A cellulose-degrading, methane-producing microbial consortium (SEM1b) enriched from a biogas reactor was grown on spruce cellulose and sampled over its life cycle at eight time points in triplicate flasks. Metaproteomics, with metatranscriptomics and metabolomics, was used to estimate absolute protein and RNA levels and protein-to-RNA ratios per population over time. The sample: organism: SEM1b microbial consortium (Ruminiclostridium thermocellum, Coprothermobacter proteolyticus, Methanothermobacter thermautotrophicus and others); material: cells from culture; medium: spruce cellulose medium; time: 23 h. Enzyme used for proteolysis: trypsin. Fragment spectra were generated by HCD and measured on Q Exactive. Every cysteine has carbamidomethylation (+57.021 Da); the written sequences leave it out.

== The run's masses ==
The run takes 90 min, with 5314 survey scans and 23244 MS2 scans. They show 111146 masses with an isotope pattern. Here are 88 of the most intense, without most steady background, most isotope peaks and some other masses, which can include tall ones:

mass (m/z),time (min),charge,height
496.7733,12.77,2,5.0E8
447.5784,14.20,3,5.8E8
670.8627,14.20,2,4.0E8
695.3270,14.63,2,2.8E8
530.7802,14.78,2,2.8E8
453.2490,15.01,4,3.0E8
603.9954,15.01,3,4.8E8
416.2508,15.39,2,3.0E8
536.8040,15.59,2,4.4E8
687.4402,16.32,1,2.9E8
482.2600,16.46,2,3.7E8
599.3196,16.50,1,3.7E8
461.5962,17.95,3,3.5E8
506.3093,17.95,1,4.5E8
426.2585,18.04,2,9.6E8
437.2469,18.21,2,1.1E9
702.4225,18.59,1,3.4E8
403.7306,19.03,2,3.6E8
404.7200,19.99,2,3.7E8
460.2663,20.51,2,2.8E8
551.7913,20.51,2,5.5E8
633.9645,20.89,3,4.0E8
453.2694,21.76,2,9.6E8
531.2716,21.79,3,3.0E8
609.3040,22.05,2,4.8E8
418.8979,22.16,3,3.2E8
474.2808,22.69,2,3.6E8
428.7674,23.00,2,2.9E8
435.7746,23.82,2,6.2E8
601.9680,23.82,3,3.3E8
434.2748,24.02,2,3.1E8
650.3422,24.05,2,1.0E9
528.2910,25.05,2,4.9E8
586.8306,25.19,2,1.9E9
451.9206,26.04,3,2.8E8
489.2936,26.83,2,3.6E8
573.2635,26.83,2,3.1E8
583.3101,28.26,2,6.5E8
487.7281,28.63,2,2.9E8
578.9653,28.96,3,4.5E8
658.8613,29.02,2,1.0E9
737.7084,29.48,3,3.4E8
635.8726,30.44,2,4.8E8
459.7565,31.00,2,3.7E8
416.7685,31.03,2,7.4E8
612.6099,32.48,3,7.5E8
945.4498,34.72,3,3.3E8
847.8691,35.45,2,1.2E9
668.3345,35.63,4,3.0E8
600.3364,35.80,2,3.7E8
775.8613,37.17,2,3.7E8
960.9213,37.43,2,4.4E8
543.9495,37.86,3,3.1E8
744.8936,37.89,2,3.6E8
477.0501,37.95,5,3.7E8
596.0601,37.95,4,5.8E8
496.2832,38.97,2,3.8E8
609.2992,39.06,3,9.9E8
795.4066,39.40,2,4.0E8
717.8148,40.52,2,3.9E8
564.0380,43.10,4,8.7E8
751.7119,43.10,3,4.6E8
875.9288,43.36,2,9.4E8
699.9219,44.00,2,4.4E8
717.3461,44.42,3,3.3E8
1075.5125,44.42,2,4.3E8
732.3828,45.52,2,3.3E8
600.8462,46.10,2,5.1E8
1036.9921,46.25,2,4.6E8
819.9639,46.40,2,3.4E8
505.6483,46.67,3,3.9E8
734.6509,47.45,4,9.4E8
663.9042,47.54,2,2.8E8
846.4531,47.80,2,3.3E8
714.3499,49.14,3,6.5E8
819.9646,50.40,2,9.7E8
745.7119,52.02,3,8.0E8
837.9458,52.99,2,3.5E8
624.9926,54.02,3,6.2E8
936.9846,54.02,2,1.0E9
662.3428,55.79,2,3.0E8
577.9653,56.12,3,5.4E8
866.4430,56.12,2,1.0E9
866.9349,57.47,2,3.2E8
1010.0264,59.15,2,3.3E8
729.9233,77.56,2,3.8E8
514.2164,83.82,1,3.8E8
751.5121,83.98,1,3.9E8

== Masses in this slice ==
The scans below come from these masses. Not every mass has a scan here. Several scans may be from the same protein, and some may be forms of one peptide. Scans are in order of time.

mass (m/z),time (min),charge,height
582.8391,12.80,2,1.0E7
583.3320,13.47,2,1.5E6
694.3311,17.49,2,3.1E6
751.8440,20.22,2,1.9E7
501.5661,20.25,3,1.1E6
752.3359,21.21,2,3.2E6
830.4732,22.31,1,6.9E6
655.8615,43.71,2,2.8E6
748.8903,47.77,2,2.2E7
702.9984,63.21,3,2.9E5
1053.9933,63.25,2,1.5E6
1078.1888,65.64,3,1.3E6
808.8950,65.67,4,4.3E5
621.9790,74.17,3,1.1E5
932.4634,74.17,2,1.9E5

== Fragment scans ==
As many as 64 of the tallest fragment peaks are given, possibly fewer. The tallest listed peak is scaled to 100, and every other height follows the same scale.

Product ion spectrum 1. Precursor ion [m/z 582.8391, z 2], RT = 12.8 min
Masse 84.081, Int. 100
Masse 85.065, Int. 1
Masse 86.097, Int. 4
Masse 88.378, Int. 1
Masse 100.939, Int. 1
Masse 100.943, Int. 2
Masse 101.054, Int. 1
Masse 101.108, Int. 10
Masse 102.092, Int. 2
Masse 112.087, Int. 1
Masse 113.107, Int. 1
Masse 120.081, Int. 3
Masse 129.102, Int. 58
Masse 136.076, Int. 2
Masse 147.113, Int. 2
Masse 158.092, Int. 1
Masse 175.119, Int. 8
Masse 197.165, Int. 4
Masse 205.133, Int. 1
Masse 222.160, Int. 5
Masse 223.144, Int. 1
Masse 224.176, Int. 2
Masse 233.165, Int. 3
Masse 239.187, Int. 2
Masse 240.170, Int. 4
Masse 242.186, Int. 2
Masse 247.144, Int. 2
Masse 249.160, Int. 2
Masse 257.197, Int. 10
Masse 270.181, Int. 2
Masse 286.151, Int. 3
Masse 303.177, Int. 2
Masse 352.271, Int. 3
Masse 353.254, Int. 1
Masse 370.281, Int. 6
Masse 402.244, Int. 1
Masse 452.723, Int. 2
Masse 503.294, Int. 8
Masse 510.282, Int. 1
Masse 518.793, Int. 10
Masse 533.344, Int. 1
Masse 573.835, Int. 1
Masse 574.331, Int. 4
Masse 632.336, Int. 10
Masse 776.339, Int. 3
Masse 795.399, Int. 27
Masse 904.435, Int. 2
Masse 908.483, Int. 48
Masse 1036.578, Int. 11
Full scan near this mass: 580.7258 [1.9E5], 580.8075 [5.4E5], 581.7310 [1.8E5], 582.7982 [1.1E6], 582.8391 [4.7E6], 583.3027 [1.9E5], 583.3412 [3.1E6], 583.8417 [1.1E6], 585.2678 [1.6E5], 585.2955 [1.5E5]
Peak identities: 175.119 = y(1), 303.177 = y(2), 402.244 = y(3), 503.294 = y(4), 632.336 = y(5), 795.399 = y(6), 908.483 = y(7), 1036.578 = y(8), 518.793 = y(8)++, 257.197 = b(2), 370.281 = b(3), 533.344 = b(4), 158.092 = y(1)-NH3, 286.151 = y(2)-NH3, 510.282 = y(8)-NH3++, 239.187 = b(2)-H2O, 240.170 = b(2)-NH3, 352.271 = b(3)-H2O, 353.254 = b(3)-NH3, 101.108 = a(1), 573.835 = precursor-H2O++, 574.331 = precursor-NH3++, 242.186 = int. KL, 84.081 = imm. K-NH3, 86.097 = imm. L/I, 112.087 = imm. R-NH3, 136.076 = imm. Y
Call: KKLYETVQR [99%]
Protein: Fe-S oxidoreductase (COPRO5265_1239, B5Y9U8, Coprothermobacter proteolyticus)

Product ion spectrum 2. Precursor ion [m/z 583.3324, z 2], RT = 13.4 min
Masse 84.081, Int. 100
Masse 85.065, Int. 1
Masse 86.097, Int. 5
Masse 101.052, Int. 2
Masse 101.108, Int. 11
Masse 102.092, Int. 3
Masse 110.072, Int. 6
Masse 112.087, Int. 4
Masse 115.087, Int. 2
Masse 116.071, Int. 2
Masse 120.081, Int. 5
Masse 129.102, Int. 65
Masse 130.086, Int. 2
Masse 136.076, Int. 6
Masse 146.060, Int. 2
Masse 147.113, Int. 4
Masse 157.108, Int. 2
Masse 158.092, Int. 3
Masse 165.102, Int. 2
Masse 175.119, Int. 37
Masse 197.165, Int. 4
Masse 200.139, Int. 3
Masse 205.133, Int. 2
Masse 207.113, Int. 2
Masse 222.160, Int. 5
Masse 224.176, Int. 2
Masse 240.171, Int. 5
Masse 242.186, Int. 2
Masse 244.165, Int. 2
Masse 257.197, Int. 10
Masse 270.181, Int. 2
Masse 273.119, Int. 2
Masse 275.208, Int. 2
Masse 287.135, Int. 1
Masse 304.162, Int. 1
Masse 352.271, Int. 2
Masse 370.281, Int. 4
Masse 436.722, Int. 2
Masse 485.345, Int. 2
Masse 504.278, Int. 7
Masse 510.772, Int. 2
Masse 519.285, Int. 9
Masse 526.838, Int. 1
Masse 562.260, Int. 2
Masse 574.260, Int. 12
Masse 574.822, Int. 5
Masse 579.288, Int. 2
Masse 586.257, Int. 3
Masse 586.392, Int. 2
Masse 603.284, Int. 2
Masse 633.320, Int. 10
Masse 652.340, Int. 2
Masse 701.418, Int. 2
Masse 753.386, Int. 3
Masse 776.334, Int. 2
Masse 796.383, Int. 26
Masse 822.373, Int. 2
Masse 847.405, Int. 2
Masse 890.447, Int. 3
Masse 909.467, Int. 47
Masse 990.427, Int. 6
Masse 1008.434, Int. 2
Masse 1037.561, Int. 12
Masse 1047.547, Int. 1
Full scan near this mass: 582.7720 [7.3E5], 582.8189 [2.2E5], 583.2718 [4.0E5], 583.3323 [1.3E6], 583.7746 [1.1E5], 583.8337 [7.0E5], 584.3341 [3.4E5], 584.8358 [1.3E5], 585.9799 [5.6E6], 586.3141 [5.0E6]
Relative to scan 1, the neutral mass is about 0.99 Da heavier. Shared peaks include that scan's b(2), b(3) and y(1). Moved by the same mass: that scan's y(2) to 304.162, y(4) to 504.278, y(5) to 633.320, y(6) to 796.383, y(7) to 909.467.
Peak identities: 175.119 = y(1), 304.162 = y(2), 504.278 = y(4), 633.320 = y(5), 796.383 = y(6), 909.467 = y(7), 1037.561 = y(8), 519.285 = y(8)++, 257.197 = b(2), 370.281 = b(3), 157.108 = y(1)-H2O, 158.092 = y(1)-NH3, 287.135 = y(2)-NH3, 510.772 = y(8)-NH3++, 240.171 = b(2)-NH3, 352.271 = b(3)-H2O, 101.108 = a(1), 574.822 = precursor-NH3++, 242.186 = int. KL, 84.081 = imm. K-NH3, 86.097 = imm. L/I, 112.087 = imm. R-NH3, 136.076 = imm. Y
Call: KKLYETVQ[Deamidated]R [99%]
Protein: Fe-S oxidoreductase (COPRO5265_1239, B5Y9U8, Coprothermobacter proteolyticus)

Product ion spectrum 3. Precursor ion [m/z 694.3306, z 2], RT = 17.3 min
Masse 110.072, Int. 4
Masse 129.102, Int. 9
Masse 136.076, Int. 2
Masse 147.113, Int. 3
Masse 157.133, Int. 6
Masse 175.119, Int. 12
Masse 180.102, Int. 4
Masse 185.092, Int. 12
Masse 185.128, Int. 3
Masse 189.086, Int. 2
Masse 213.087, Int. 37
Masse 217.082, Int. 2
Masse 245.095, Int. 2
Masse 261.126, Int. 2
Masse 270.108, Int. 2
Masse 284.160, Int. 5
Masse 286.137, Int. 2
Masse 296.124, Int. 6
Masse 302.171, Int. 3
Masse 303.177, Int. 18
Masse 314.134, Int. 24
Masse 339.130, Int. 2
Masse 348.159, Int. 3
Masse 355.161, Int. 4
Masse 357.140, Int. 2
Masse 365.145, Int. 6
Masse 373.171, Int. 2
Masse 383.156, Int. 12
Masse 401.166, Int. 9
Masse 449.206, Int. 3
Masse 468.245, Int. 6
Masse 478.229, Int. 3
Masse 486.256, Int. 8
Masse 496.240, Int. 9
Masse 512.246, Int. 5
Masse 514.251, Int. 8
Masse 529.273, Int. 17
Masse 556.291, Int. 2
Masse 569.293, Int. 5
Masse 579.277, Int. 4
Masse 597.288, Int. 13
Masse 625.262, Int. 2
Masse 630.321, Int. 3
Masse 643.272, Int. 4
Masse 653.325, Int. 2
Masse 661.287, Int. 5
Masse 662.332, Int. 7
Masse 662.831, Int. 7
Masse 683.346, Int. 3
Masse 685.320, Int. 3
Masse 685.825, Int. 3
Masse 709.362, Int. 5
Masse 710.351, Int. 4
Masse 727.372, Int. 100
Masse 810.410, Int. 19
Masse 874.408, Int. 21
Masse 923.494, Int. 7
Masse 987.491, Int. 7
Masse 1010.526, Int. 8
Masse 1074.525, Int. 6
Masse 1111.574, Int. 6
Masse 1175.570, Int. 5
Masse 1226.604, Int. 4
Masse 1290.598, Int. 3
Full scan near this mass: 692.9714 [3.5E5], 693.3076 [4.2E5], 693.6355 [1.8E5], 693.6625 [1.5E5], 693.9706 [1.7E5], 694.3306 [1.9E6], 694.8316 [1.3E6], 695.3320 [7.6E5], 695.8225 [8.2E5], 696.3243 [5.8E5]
Peak identities: 175.119 = y(1), 303.177 = y(2), 529.273 = y(4), 630.321 = y(5), 727.372 = y(6), 874.408 = y(7), 987.491 = y(8), 1074.525 = y(9), 1175.570 = y(10), 1290.598 = y(11), 213.087 = b(2), 314.134 = b(3), 401.166 = b(4), 514.251 = b(5), 661.287 = b(6), 512.246 = y(4)-NH3, 709.362 = y(6)-H2O, 710.351 = y(6)-NH3, 810.410 = y(7)-CH4SO, 923.494 = y(8)-CH4SO, 1010.526 = y(9)-CH4SO, 1111.574 = y(10)-CH4SO, 1226.604 = y(11)-CH4SO, 296.124 = b(3)-H2O, 383.156 = b(4)-H2O, 496.240 = b(5)-H2O, 597.288 = b(6)-CH4SO, 643.272 = b(6)-H2O, 185.092 = a(2), 286.137 = a(3), 373.171 = a(4), 486.256 = a(5), 662.332 = precursor-CH4SO++, 685.320 = precursor-H2O++, 189.086 = int. TS, 217.082 = int. DT, 245.095 = int. M[Oxidation]P, 261.126 = int. LM[Oxidation], 284.160 = int. TSL-H2O, 302.171 = int. TSL, 348.159 = int. SLM[Oxidation], 355.161 = int. PEQ, 449.206 = int. TSLM[Oxidation], 662.831 = precursor-CH4SO++ isotope, 685.825 = precursor-H2O++ isotope
Call: PDTSLM[Oxidation]PTPEQR [99%]
Protein: Fe-S oxidoreductase (COPRO5265_1239, B5Y9U8, Coprothermobacter proteolyticus)

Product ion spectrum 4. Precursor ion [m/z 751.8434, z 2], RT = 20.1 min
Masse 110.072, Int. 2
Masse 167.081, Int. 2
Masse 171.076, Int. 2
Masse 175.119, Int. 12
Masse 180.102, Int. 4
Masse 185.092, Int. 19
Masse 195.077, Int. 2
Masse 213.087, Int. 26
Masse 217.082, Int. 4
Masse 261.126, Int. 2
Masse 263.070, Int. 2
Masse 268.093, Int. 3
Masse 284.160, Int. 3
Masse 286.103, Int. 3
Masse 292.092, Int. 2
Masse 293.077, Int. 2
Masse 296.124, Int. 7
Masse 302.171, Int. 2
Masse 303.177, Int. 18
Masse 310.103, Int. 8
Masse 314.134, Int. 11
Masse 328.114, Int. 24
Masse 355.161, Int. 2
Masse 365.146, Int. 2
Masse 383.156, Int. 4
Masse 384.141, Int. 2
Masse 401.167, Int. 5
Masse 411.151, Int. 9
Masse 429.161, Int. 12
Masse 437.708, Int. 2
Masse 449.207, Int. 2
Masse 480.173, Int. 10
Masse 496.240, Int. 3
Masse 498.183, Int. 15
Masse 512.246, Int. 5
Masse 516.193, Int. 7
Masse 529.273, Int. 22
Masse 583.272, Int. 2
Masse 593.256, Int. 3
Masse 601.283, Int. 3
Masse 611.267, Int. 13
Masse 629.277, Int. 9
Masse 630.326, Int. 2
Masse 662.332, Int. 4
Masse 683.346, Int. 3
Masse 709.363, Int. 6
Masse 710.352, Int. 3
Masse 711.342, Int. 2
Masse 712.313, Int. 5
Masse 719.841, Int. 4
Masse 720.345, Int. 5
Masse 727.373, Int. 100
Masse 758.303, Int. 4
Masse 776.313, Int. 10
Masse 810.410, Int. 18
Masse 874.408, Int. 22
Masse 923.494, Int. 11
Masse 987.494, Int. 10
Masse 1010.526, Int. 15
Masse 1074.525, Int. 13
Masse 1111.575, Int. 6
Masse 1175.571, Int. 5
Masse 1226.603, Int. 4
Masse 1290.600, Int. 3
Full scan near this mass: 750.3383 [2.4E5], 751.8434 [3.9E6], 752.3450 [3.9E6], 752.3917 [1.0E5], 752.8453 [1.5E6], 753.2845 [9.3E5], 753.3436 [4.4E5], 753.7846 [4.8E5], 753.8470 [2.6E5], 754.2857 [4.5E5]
Compared with scan 3, the neutral mass is about 115.03 Da heavier. Recurring here: scan 3's y(4), y(5), y(6), y(7), y(8), y(9), y(10) and y(11). Moved by the same mass: scan 3's b(2) to 328.114 (b(3) here), b(3) to 429.161 (b(4) here), b(4) to 516.193 (b(5) here), b(5) to 629.277 (b(6) here), b(6) to 776.313 (b(7) here).
Peak identities: 175.119 = y(1), 303.177 = y(2), 529.273 = y(4), 630.326 = y(5), 727.373 = y(6), 874.408 = y(7), 437.708 = y(7)++, 987.494 = y(8), 1074.525 = y(9), 1175.571 = y(10), 1290.600 = y(11), 213.087 = b(2), 328.114 = b(3), 429.161 = b(4), 516.193 = b(5), 629.277 = b(6), 776.313 = b(7), 512.246 = y(4)-NH3, 709.363 = y(6)-H2O, 710.352 = y(6)-NH3, 810.410 = y(7)-CH4SO, 923.494 = y(8)-CH4SO, 1010.526 = y(9)-CH4SO, 1111.575 = y(10)-CH4SO, 1226.603 = y(11)-CH4SO, 195.077 = b(2)-H2O, 310.103 = b(3)-H2O, 411.151 = b(4)-H2O, 498.183 = b(5)-H2O, 611.267 = b(6)-H2O, 712.313 = b(7)-CH4SO, 758.303 = b(7)-H2O, 185.092 = a(2), 401.167 = a(4), 601.283 = a(6), 719.841 = precursor-CH4SO++, 217.082 = int. DT, 261.126 = int. LM[Oxidation], 284.160 = int. TSL-H2O, 296.124 = int. PDT-H2O, 302.171 = int. TSL, 314.134 = int. PDT, 355.161 = int. PEQ, 449.207 = int. TSLM[Oxidation], 720.345 = precursor-CH4SO++ isotope
Call: DPDTSLM[Oxidation]PTPEQR [99%]
Protein: Fe-S oxidoreductase (COPRO5265_1239, B5Y9U8, Coprothermobacter proteolyticus)

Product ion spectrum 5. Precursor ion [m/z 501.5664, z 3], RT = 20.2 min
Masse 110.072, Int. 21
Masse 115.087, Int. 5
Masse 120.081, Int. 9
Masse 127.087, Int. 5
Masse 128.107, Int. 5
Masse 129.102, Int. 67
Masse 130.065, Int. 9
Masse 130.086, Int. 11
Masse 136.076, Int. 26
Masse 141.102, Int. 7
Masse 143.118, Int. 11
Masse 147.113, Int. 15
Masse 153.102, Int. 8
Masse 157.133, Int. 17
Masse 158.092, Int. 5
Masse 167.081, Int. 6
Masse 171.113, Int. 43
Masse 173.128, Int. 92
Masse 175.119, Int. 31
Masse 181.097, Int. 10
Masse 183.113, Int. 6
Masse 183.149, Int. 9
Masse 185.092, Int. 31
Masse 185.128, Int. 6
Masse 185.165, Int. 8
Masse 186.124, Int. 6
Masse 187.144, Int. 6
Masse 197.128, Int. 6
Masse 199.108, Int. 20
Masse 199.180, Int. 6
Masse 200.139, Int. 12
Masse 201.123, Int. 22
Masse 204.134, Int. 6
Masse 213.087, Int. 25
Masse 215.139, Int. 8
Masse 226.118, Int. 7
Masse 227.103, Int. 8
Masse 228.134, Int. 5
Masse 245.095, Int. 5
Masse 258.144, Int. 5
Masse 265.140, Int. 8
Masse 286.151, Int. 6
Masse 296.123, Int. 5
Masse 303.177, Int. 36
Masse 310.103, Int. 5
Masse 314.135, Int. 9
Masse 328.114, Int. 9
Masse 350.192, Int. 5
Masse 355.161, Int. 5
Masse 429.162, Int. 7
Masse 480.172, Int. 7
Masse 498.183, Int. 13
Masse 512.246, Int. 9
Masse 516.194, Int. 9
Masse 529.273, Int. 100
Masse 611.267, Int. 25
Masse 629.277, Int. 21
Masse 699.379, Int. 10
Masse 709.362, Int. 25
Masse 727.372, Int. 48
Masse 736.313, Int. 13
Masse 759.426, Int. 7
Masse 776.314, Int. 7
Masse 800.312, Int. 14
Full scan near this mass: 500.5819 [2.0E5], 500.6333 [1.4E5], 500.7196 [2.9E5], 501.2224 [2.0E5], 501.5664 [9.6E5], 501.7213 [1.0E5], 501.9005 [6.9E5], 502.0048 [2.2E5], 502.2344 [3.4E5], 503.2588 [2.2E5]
Same neutral mass as scan 4, in a different charge state and at about the same time. The peaks in common include scan 4's b(4), b(5), b(6), b(7), y(1), y(2), y(4) and y(6).
Peak identities: 175.119 = y(1), 303.177 = y(2), 529.273 = y(4), 265.140 = y(4)++, 727.372 = y(6), 213.087 = b(2), 328.114 = b(3), 429.162 = b(4), 516.194 = b(5), 629.277 = b(6), 776.314 = b(7), 158.092 = y(1)-NH3, 286.151 = y(2)-NH3, 512.246 = y(4)-NH3, 709.362 = y(6)-H2O, 310.103 = b(3)-H2O, 498.183 = b(5)-H2O, 611.267 = b(6)-H2O, 185.092 = a(2), 171.113 = int. PT-CO, 173.128 = int. SL-CO, 181.097 = int. PT-H2O, 183.113 = int. SL-H2O, 199.108 = int. PT, 201.123 = int. SL, 227.103 = int. PE, 245.095 = int. M[Oxidation]P, 296.123 = int. PDT-H2O, 314.135 = int. PDT, 355.161 = int. PEQ
Call: DPDTSLM[Oxidation]PTPEQR [99%]
Protein: Fe-S oxidoreductase (COPRO5265_1239, B5Y9U8, Coprothermobacter proteolyticus)

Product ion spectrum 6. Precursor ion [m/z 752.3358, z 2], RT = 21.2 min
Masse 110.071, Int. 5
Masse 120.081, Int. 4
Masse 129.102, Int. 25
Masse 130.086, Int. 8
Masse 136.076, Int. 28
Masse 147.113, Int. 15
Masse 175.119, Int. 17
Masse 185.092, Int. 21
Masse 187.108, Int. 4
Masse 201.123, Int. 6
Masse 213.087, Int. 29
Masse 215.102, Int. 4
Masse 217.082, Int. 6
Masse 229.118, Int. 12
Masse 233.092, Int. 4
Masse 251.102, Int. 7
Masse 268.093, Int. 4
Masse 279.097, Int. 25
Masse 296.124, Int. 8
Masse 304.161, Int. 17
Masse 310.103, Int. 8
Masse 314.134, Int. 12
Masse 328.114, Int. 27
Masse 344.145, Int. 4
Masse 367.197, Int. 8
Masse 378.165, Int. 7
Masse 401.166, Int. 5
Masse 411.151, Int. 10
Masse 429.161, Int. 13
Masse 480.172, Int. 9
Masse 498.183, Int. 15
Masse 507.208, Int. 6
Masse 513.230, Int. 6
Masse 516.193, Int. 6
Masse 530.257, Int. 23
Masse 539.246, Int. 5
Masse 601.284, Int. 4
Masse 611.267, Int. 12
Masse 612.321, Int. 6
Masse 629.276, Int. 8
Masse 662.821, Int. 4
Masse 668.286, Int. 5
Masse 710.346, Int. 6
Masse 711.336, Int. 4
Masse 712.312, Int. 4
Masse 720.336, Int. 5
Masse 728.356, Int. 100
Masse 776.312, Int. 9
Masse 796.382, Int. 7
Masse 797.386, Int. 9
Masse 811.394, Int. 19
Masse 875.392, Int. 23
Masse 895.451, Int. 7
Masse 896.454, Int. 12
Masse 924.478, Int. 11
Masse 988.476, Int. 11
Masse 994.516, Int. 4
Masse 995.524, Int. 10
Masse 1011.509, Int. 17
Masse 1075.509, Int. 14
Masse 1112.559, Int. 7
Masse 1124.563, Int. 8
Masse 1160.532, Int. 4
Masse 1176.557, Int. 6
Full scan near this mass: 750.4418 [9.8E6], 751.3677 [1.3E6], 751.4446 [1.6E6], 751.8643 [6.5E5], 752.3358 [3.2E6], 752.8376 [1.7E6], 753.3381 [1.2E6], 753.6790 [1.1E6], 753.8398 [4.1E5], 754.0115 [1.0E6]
Against scan 5, this peptide measures about 0.98 Da heavier. Shared peaks include that scan's b(2), b(3), b(4), b(5), b(6), b(7) and y(1). Moved by the same mass: scan 5's y(2) to 304.161, y(4) to 530.257, y(6) to 728.356.
Peak identities: 175.119 = y(1), 304.161 = y(2), 530.257 = y(4), 728.356 = y(6), 875.392 = y(7), 988.476 = y(8), 1075.509 = y(9), 1176.557 = y(10), 213.087 = b(2), 328.114 = b(3), 429.161 = b(4), 516.193 = b(5), 629.276 = b(6), 776.312 = b(7), 513.230 = y(4)-NH3, 710.346 = y(6)-H2O, 711.336 = y(6)-NH3, 811.394 = y(7)-CH4SO, 924.478 = y(8)-CH4SO, 1011.509 = y(9)-CH4SO, 1112.559 = y(10)-CH4SO, 310.103 = b(3)-H2O, 411.151 = b(4)-H2O, 498.183 = b(5)-H2O, 611.267 = b(6)-H2O, 712.312 = b(7)-CH4SO, 185.092 = a(2), 401.166 = a(4), 601.284 = a(6), 720.336 = precursor-CH4SO++, 201.123 = int. SL, 217.082 = int. DT, 296.124 = int. PDT-H2O, 314.134 = int. PDT
Call: DPDTSLM[Oxidation]PTPEQ[Deamidated]R [99%]
Protein: Fe-S oxidoreductase (COPRO5265_1239, B5Y9U8, Coprothermobacter proteolyticus)

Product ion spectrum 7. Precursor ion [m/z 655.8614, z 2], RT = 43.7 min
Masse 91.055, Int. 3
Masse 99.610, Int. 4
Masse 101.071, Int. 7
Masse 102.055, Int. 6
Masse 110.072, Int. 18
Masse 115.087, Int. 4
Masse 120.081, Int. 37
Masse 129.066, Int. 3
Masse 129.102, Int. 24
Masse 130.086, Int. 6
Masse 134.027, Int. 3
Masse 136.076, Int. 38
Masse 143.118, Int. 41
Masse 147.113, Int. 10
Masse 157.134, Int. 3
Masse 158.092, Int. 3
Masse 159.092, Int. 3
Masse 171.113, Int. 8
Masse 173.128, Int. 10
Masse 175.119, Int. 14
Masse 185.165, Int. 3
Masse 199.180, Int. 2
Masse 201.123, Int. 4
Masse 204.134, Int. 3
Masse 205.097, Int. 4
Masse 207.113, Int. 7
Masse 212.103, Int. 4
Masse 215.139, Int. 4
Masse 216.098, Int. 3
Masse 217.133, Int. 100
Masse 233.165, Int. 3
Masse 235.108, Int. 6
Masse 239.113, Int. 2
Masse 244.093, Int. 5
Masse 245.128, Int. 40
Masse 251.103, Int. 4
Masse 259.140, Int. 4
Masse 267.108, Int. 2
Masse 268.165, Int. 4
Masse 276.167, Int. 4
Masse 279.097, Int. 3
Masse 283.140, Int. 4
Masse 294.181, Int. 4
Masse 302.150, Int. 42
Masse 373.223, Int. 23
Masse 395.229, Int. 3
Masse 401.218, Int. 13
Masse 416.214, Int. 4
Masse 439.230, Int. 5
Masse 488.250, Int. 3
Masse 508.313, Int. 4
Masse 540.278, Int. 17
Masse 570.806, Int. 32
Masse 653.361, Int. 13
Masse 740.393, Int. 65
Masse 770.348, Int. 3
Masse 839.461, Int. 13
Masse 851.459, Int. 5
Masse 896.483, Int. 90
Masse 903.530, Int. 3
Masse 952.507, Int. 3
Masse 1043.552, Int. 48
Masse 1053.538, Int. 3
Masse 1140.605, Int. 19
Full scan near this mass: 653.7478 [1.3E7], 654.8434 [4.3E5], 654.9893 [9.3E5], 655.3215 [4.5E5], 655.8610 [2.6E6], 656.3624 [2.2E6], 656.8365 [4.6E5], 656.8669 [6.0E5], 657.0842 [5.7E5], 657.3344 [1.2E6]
Peak identities: 175.119 = y(1), 276.167 = y(2), 439.230 = y(3), 540.278 = y(4), 653.361 = y(5), 740.393 = y(6), 839.461 = y(7), 896.483 = y(8), 1043.552 = y(9), 1140.605 = y(10), 570.806 = y(10)++, 171.113 = b(2), 268.165 = b(3), 158.092 = y(1)-NH3, 259.140 = y(2)-NH3, 143.118 = a(2), 173.128 = int. SI-CO, 201.123 = int. SI, 205.097 = int. FG, 215.139 = int. IT, 217.133 = int. PF-CO, 245.128 = int. PF, 302.150 = int. PFG, 401.218 = int. PFGV, 488.250 = int. PFGVS, 120.081 = imm. F, 136.076 = imm. Y
Call: GIPFGVSITYTR [99%]
Protein: Fe-S oxidoreductase (COPRO5265_1239, B5Y9U8, Coprothermobacter proteolyticus)

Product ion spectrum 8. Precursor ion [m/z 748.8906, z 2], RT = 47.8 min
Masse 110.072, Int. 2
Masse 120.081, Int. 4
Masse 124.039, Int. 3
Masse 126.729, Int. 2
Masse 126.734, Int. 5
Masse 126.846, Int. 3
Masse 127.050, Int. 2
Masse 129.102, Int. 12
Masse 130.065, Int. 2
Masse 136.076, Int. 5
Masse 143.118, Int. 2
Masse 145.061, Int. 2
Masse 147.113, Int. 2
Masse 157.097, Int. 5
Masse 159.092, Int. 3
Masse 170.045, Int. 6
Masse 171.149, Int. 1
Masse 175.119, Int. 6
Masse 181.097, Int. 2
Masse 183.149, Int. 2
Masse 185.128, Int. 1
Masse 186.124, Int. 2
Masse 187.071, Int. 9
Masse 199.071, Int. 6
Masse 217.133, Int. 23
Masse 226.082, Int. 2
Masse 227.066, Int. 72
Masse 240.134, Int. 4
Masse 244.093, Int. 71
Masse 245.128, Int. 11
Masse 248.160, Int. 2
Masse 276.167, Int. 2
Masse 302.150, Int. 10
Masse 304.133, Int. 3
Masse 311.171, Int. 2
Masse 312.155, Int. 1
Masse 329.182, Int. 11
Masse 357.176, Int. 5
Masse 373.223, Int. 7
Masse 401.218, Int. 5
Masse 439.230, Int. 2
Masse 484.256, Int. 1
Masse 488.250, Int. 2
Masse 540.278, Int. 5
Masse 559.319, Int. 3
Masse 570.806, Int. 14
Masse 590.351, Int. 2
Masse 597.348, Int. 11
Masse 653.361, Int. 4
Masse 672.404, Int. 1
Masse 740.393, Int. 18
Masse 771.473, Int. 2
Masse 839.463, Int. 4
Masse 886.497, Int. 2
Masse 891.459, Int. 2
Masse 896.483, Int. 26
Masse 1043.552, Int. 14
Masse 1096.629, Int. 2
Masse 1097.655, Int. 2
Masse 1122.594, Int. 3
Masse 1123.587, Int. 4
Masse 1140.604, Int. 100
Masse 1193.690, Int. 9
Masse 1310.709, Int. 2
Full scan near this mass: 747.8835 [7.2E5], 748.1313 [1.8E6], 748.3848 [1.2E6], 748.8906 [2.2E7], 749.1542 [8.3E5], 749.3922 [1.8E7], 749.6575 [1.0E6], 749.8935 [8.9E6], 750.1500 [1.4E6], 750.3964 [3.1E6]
Against scan 7, the neutral mass is about 186.06 Da heavier. The peaks in common include that scan's y(4), y(5), y(6), y(7), y(8), y(9), y(10) and y(10)++. Shifted by that mass: scan 7's b(2) to 357.176 (b(4) here).
Peak identities: 175.119 = y(1), 276.167 = y(2), 439.230 = y(3), 540.278 = y(4), 653.361 = y(5), 740.393 = y(6), 839.463 = y(7), 896.483 = y(8), 1043.552 = y(9), 1140.604 = y(10), 570.806 = y(10)++, 1310.709 = y(12), 187.071 = b(2), 244.093 = b(3), 357.176 = b(4), 1122.594 = y(10)-H2O, 1123.587 = y(10)-NH3, 170.045 = b(2)-NH3, 226.082 = b(3)-H2O, 227.066 = b(3)-NH3, 329.182 = a(4), 129.102 = int. GV-CO, 157.097 = int. GV, 217.133 = int. PF-CO, 245.128 = int. PF, 302.150 = int. PFG, 401.218 = int. PFGV, 488.250 = int. PFGVS, 120.081 = imm. F, 136.076 = imm. Y
Call: AN[Deamidated]GIPFGVSITYTR [90%]
Protein: Fe-S oxidoreductase (COPRO5265_1239, B5Y9U8, Coprothermobacter proteolyticus)

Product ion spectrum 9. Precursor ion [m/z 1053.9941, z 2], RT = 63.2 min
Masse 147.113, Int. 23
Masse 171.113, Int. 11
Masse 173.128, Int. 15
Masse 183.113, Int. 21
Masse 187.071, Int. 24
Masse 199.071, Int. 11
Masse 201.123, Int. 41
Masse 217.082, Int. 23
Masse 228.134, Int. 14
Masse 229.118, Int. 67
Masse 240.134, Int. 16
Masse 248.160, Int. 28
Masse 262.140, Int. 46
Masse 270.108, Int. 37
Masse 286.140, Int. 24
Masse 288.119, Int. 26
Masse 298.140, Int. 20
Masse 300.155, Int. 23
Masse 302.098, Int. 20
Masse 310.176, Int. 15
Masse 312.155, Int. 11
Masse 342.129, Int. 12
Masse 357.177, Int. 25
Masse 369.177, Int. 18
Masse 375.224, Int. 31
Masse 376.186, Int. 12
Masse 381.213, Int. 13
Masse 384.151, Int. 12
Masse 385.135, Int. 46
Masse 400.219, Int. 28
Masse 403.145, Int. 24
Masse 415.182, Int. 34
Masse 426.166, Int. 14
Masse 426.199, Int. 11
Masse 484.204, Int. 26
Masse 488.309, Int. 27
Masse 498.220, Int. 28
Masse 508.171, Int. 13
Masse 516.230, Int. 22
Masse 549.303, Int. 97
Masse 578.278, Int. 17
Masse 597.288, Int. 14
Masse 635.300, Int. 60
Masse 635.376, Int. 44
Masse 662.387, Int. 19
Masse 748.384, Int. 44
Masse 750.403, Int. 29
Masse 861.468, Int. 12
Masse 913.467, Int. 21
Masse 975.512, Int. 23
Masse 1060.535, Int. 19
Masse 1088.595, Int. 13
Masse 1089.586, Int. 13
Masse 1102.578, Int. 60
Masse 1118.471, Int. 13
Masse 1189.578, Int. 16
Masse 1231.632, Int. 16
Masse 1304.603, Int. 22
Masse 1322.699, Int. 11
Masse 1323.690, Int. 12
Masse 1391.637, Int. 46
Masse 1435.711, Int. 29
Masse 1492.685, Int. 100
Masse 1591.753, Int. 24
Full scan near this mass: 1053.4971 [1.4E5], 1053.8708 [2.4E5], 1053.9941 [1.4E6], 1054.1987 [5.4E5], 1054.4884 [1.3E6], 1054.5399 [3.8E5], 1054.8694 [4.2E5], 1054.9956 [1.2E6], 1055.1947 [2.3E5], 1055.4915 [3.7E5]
Peak identities: 147.113 = y(1), 262.140 = y(2), 375.224 = y(3), 488.309 = y(4), 635.376 = y(5), 750.403 = y(6), 913.467 = y(7), 1060.535 = y(8), 1189.578 = y(9), 1304.603 = y(10), 1391.637 = y(11), 1492.685 = y(12), 1591.753 = y(13), 229.118 = b(2), 300.155 = b(3), 415.182 = b(4), 516.230 = b(5), 498.220 = b(5)-H2O, 597.288 = b(6)-H2O, 201.123 = a(2), 187.071 = int. N[Deamidated]A, 199.071 = int. DT-H2O, 217.082 = int. DT, 270.108 = int. ADT-H2O, 288.119 = int. ADT, 302.098 = int. N[Deamidated]AD, 376.186 = int. DFL, 403.145 = int. N[Deamidated]ADT, 426.166 = int. FYD
Call: LN[Deamidated]ADTVTSDEFYDFLIDK [98%]
Protein: Fe-S oxidoreductase (COPRO5265_1239, B5Y9U8, Coprothermobacter proteolyticus)

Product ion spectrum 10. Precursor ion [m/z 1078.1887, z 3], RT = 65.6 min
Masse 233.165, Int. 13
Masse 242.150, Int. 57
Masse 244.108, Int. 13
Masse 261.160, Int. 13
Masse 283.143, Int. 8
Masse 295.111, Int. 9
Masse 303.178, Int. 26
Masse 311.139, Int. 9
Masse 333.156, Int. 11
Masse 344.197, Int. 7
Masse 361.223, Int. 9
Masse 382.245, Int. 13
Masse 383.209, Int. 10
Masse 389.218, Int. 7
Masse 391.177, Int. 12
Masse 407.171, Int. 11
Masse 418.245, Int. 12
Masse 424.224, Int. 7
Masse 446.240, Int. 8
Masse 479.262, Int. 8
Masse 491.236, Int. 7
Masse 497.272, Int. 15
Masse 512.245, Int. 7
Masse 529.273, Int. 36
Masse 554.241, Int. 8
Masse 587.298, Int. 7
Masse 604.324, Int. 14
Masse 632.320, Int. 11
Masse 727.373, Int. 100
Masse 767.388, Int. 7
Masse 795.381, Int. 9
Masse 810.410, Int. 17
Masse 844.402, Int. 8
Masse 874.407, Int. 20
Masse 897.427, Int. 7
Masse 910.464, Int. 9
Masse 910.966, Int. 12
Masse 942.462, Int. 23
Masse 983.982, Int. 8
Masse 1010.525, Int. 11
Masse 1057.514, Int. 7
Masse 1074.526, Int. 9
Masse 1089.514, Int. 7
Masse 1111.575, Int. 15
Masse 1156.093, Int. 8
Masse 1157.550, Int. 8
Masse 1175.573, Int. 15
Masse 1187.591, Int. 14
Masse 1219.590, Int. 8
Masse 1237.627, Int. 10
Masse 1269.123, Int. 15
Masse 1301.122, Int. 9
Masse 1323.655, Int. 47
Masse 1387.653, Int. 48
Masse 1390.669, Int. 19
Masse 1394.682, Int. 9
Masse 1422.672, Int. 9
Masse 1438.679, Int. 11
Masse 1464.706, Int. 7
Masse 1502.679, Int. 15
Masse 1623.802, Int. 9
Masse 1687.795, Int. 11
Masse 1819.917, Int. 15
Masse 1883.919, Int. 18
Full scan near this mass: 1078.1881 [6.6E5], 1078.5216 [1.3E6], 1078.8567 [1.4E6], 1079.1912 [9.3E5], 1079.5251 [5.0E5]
Relative to scan 5, the neutral mass is about 1729.87 Da heavier. Recurring here: scan 5's y(2), y(4) and y(6).
Peak identities: 303.178 = y(2), 529.273 = y(4), 727.373 = y(6), 874.407 = y(7), 1074.526 = y(9), 1175.573 = y(10), 1387.653 = y(12), 1502.679 = y(13), 1687.795 = y(15), 844.402 = y(15)++, 1883.919 = y(17), 1089.514 = y(19)++, 1219.590 = y(21)++, 1301.122 = y(22)++, 1422.672 = y(24)++, 242.150 = b(3), 389.218 = b(4), 446.240 = b(5), 632.320 = b(6), 795.381 = b(7), 512.245 = y(4)-NH3, 810.410 = y(7)-CH4SO, 1010.525 = y(9)-CH4SO, 1111.575 = y(10)-CH4SO, 1323.655 = y(12)-CH4SO, 1438.679 = y(13)-CH4SO, 1623.802 = y(15)-CH4SO, 1819.917 = y(17)-CH4SO, 1057.514 = y(19)-CH4SO++, 1187.591 = y(21)-CH4SO++, 1269.123 = y(22)-CH4SO++, 1390.669 = y(24)-CH4SO++, 361.223 = a(4), 418.245 = a(5), 604.324 = a(6), 767.388 = a(7), 233.165 = int. LF-CO, 244.108 = int. GW, 261.160 = int. LF, 283.143 = int. YF-CO, 295.111 = int. FM[Oxidation], 311.139 = int. YF, 382.245 = int. PVGK, 391.177 = int. FGW, 407.171 = int. GWY, 424.224 = int. YFL, 497.272 = int. PVGKD, 554.241 = int. FGWY
Call: GALFGWYFLFM[Oxidation]PVGKDPDTSLM[Oxidation]PTPEQR [99%]
Protein: Fe-S oxidoreductase (COPRO5265_1239, B5Y9U8, Coprothermobacter proteolyticus)

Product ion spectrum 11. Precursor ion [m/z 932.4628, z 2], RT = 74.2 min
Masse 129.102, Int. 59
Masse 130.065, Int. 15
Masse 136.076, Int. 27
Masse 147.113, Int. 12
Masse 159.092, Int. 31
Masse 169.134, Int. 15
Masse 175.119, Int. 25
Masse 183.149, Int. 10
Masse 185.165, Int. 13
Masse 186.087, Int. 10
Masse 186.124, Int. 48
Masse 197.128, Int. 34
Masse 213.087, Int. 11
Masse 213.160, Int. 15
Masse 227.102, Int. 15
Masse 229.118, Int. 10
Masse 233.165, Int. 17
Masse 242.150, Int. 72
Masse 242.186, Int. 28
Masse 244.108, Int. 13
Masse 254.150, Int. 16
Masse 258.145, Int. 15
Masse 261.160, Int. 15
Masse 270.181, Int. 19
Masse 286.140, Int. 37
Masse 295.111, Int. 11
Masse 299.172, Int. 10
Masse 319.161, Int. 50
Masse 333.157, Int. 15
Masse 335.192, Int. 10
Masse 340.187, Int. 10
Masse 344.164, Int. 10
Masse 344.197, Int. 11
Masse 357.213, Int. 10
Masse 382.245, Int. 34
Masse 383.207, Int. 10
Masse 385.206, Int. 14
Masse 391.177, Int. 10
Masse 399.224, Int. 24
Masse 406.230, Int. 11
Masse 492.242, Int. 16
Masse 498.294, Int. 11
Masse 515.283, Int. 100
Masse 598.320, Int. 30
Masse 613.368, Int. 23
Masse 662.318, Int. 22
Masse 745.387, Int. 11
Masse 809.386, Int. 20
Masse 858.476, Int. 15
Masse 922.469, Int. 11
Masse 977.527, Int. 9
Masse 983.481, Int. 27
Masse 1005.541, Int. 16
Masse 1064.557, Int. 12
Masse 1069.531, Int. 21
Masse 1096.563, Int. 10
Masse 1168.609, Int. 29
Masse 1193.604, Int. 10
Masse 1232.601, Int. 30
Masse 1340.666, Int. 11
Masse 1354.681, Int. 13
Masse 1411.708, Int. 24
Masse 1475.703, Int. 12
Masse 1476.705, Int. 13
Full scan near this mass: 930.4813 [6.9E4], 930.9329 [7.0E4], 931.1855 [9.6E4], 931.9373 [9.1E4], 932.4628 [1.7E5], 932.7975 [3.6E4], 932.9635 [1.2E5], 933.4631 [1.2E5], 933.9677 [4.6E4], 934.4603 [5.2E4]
Relative to scan 10, this peptide measures about 1368.63 Da lighter. Recurring here: that scan's b(3). Moved by the same mass: that scan's y(15) to 319.161 (y(3) here), y(17) to 515.283 (y(5) here).
Peak identities: 319.161 = y(3), 515.283 = y(5), 662.318 = y(6), 809.386 = y(7), 922.469 = y(8), 1069.531 = y(9), 1232.601 = y(10), 1475.703 = y(12), 242.150 = b(3), 598.320 = y(6)-CH4SO, 745.387 = y(7)-CH4SO, 858.476 = y(8)-CH4SO, 1005.541 = y(9)-CH4SO, 1168.609 = y(10)-CH4SO, 1354.681 = y(11)-CH4SO, 1411.708 = y(12)-CH4SO, 254.150 = int. PVG, 344.164 = int. M[Oxidation]PV, 382.245 = int. PVGK, 391.177 = int. FGW, 136.076 = imm. Y, 159.092 = imm. W, 1476.705 = y(12) isotope
Call: GALFGWYFLFM[Oxidation]PVGKD [99%]
Protein: Fe-S oxidoreductase (COPRO5265_1239, B5Y9U8, Coprothermobacter proteolyticus)

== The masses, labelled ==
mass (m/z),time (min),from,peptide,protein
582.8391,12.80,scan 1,KKLYETVQR,Fe-S oxidoreductase (B5Y9U8)
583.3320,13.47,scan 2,KKLYETVQ[Deamidated]R,Fe-S oxidoreductase (B5Y9U8)
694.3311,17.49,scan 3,PDTSLM[Oxidation]PTPEQR,Fe-S oxidoreductase (B5Y9U8)
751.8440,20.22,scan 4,DPDTSLM[Oxidation]PTPEQR,Fe-S oxidoreductase (B5Y9U8)
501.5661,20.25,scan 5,DPDTSLM[Oxidation]PTPEQR,Fe-S oxidoreductase (B5Y9U8)
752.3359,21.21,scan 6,DPDTSLM[Oxidation]PTPEQ[Deamidated]R,Fe-S oxidoreductase (B5Y9U8)
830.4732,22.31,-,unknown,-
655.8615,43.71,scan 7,GIPFGVSITYTR,Fe-S oxidoreductase (B5Y9U8)
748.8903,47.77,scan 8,AN[Deamidated]GIPFGVSITYTR,Fe-S oxidoreductase (B5Y9U8)
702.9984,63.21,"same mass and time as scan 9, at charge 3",LN[Deamidated]ADTVTSDEFYDFLIDK,Fe-S oxidoreductase (B5Y9U8)
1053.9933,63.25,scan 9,LN[Deamidated]ADTVTSDEFYDFLIDK,Fe-S oxidoreductase (B5Y9U8)
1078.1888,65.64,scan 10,GALFGWYFLFM[Oxidation]PVGKDPDTSLM[Oxidation]PTPEQR,Fe-S oxidoreductase (B5Y9U8)
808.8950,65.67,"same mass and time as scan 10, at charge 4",GALFGWYFLFM[Oxidation]PVGKDPDTSLM[Oxidation]PTPEQR,Fe-S oxidoreductase (B5Y9U8)
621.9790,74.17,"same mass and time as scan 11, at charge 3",GALFGWYFLFM[Oxidation]PVGKD,Fe-S oxidoreductase (B5Y9U8)
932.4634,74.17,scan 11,GALFGWYFLFM[Oxidation]PVGKD,Fe-S oxidoreductase (B5Y9U8)

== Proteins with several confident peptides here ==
- Scans 1, 2, 3, 4, 5, 6, 7, 8, 9, 10 and 11: 8 peptides of Fe-S oxidoreductase (COPRO5265_1239, B5Y9U8, Coprothermobacter proteolyticus). These scans cover residues 238-306 of its 477 residues.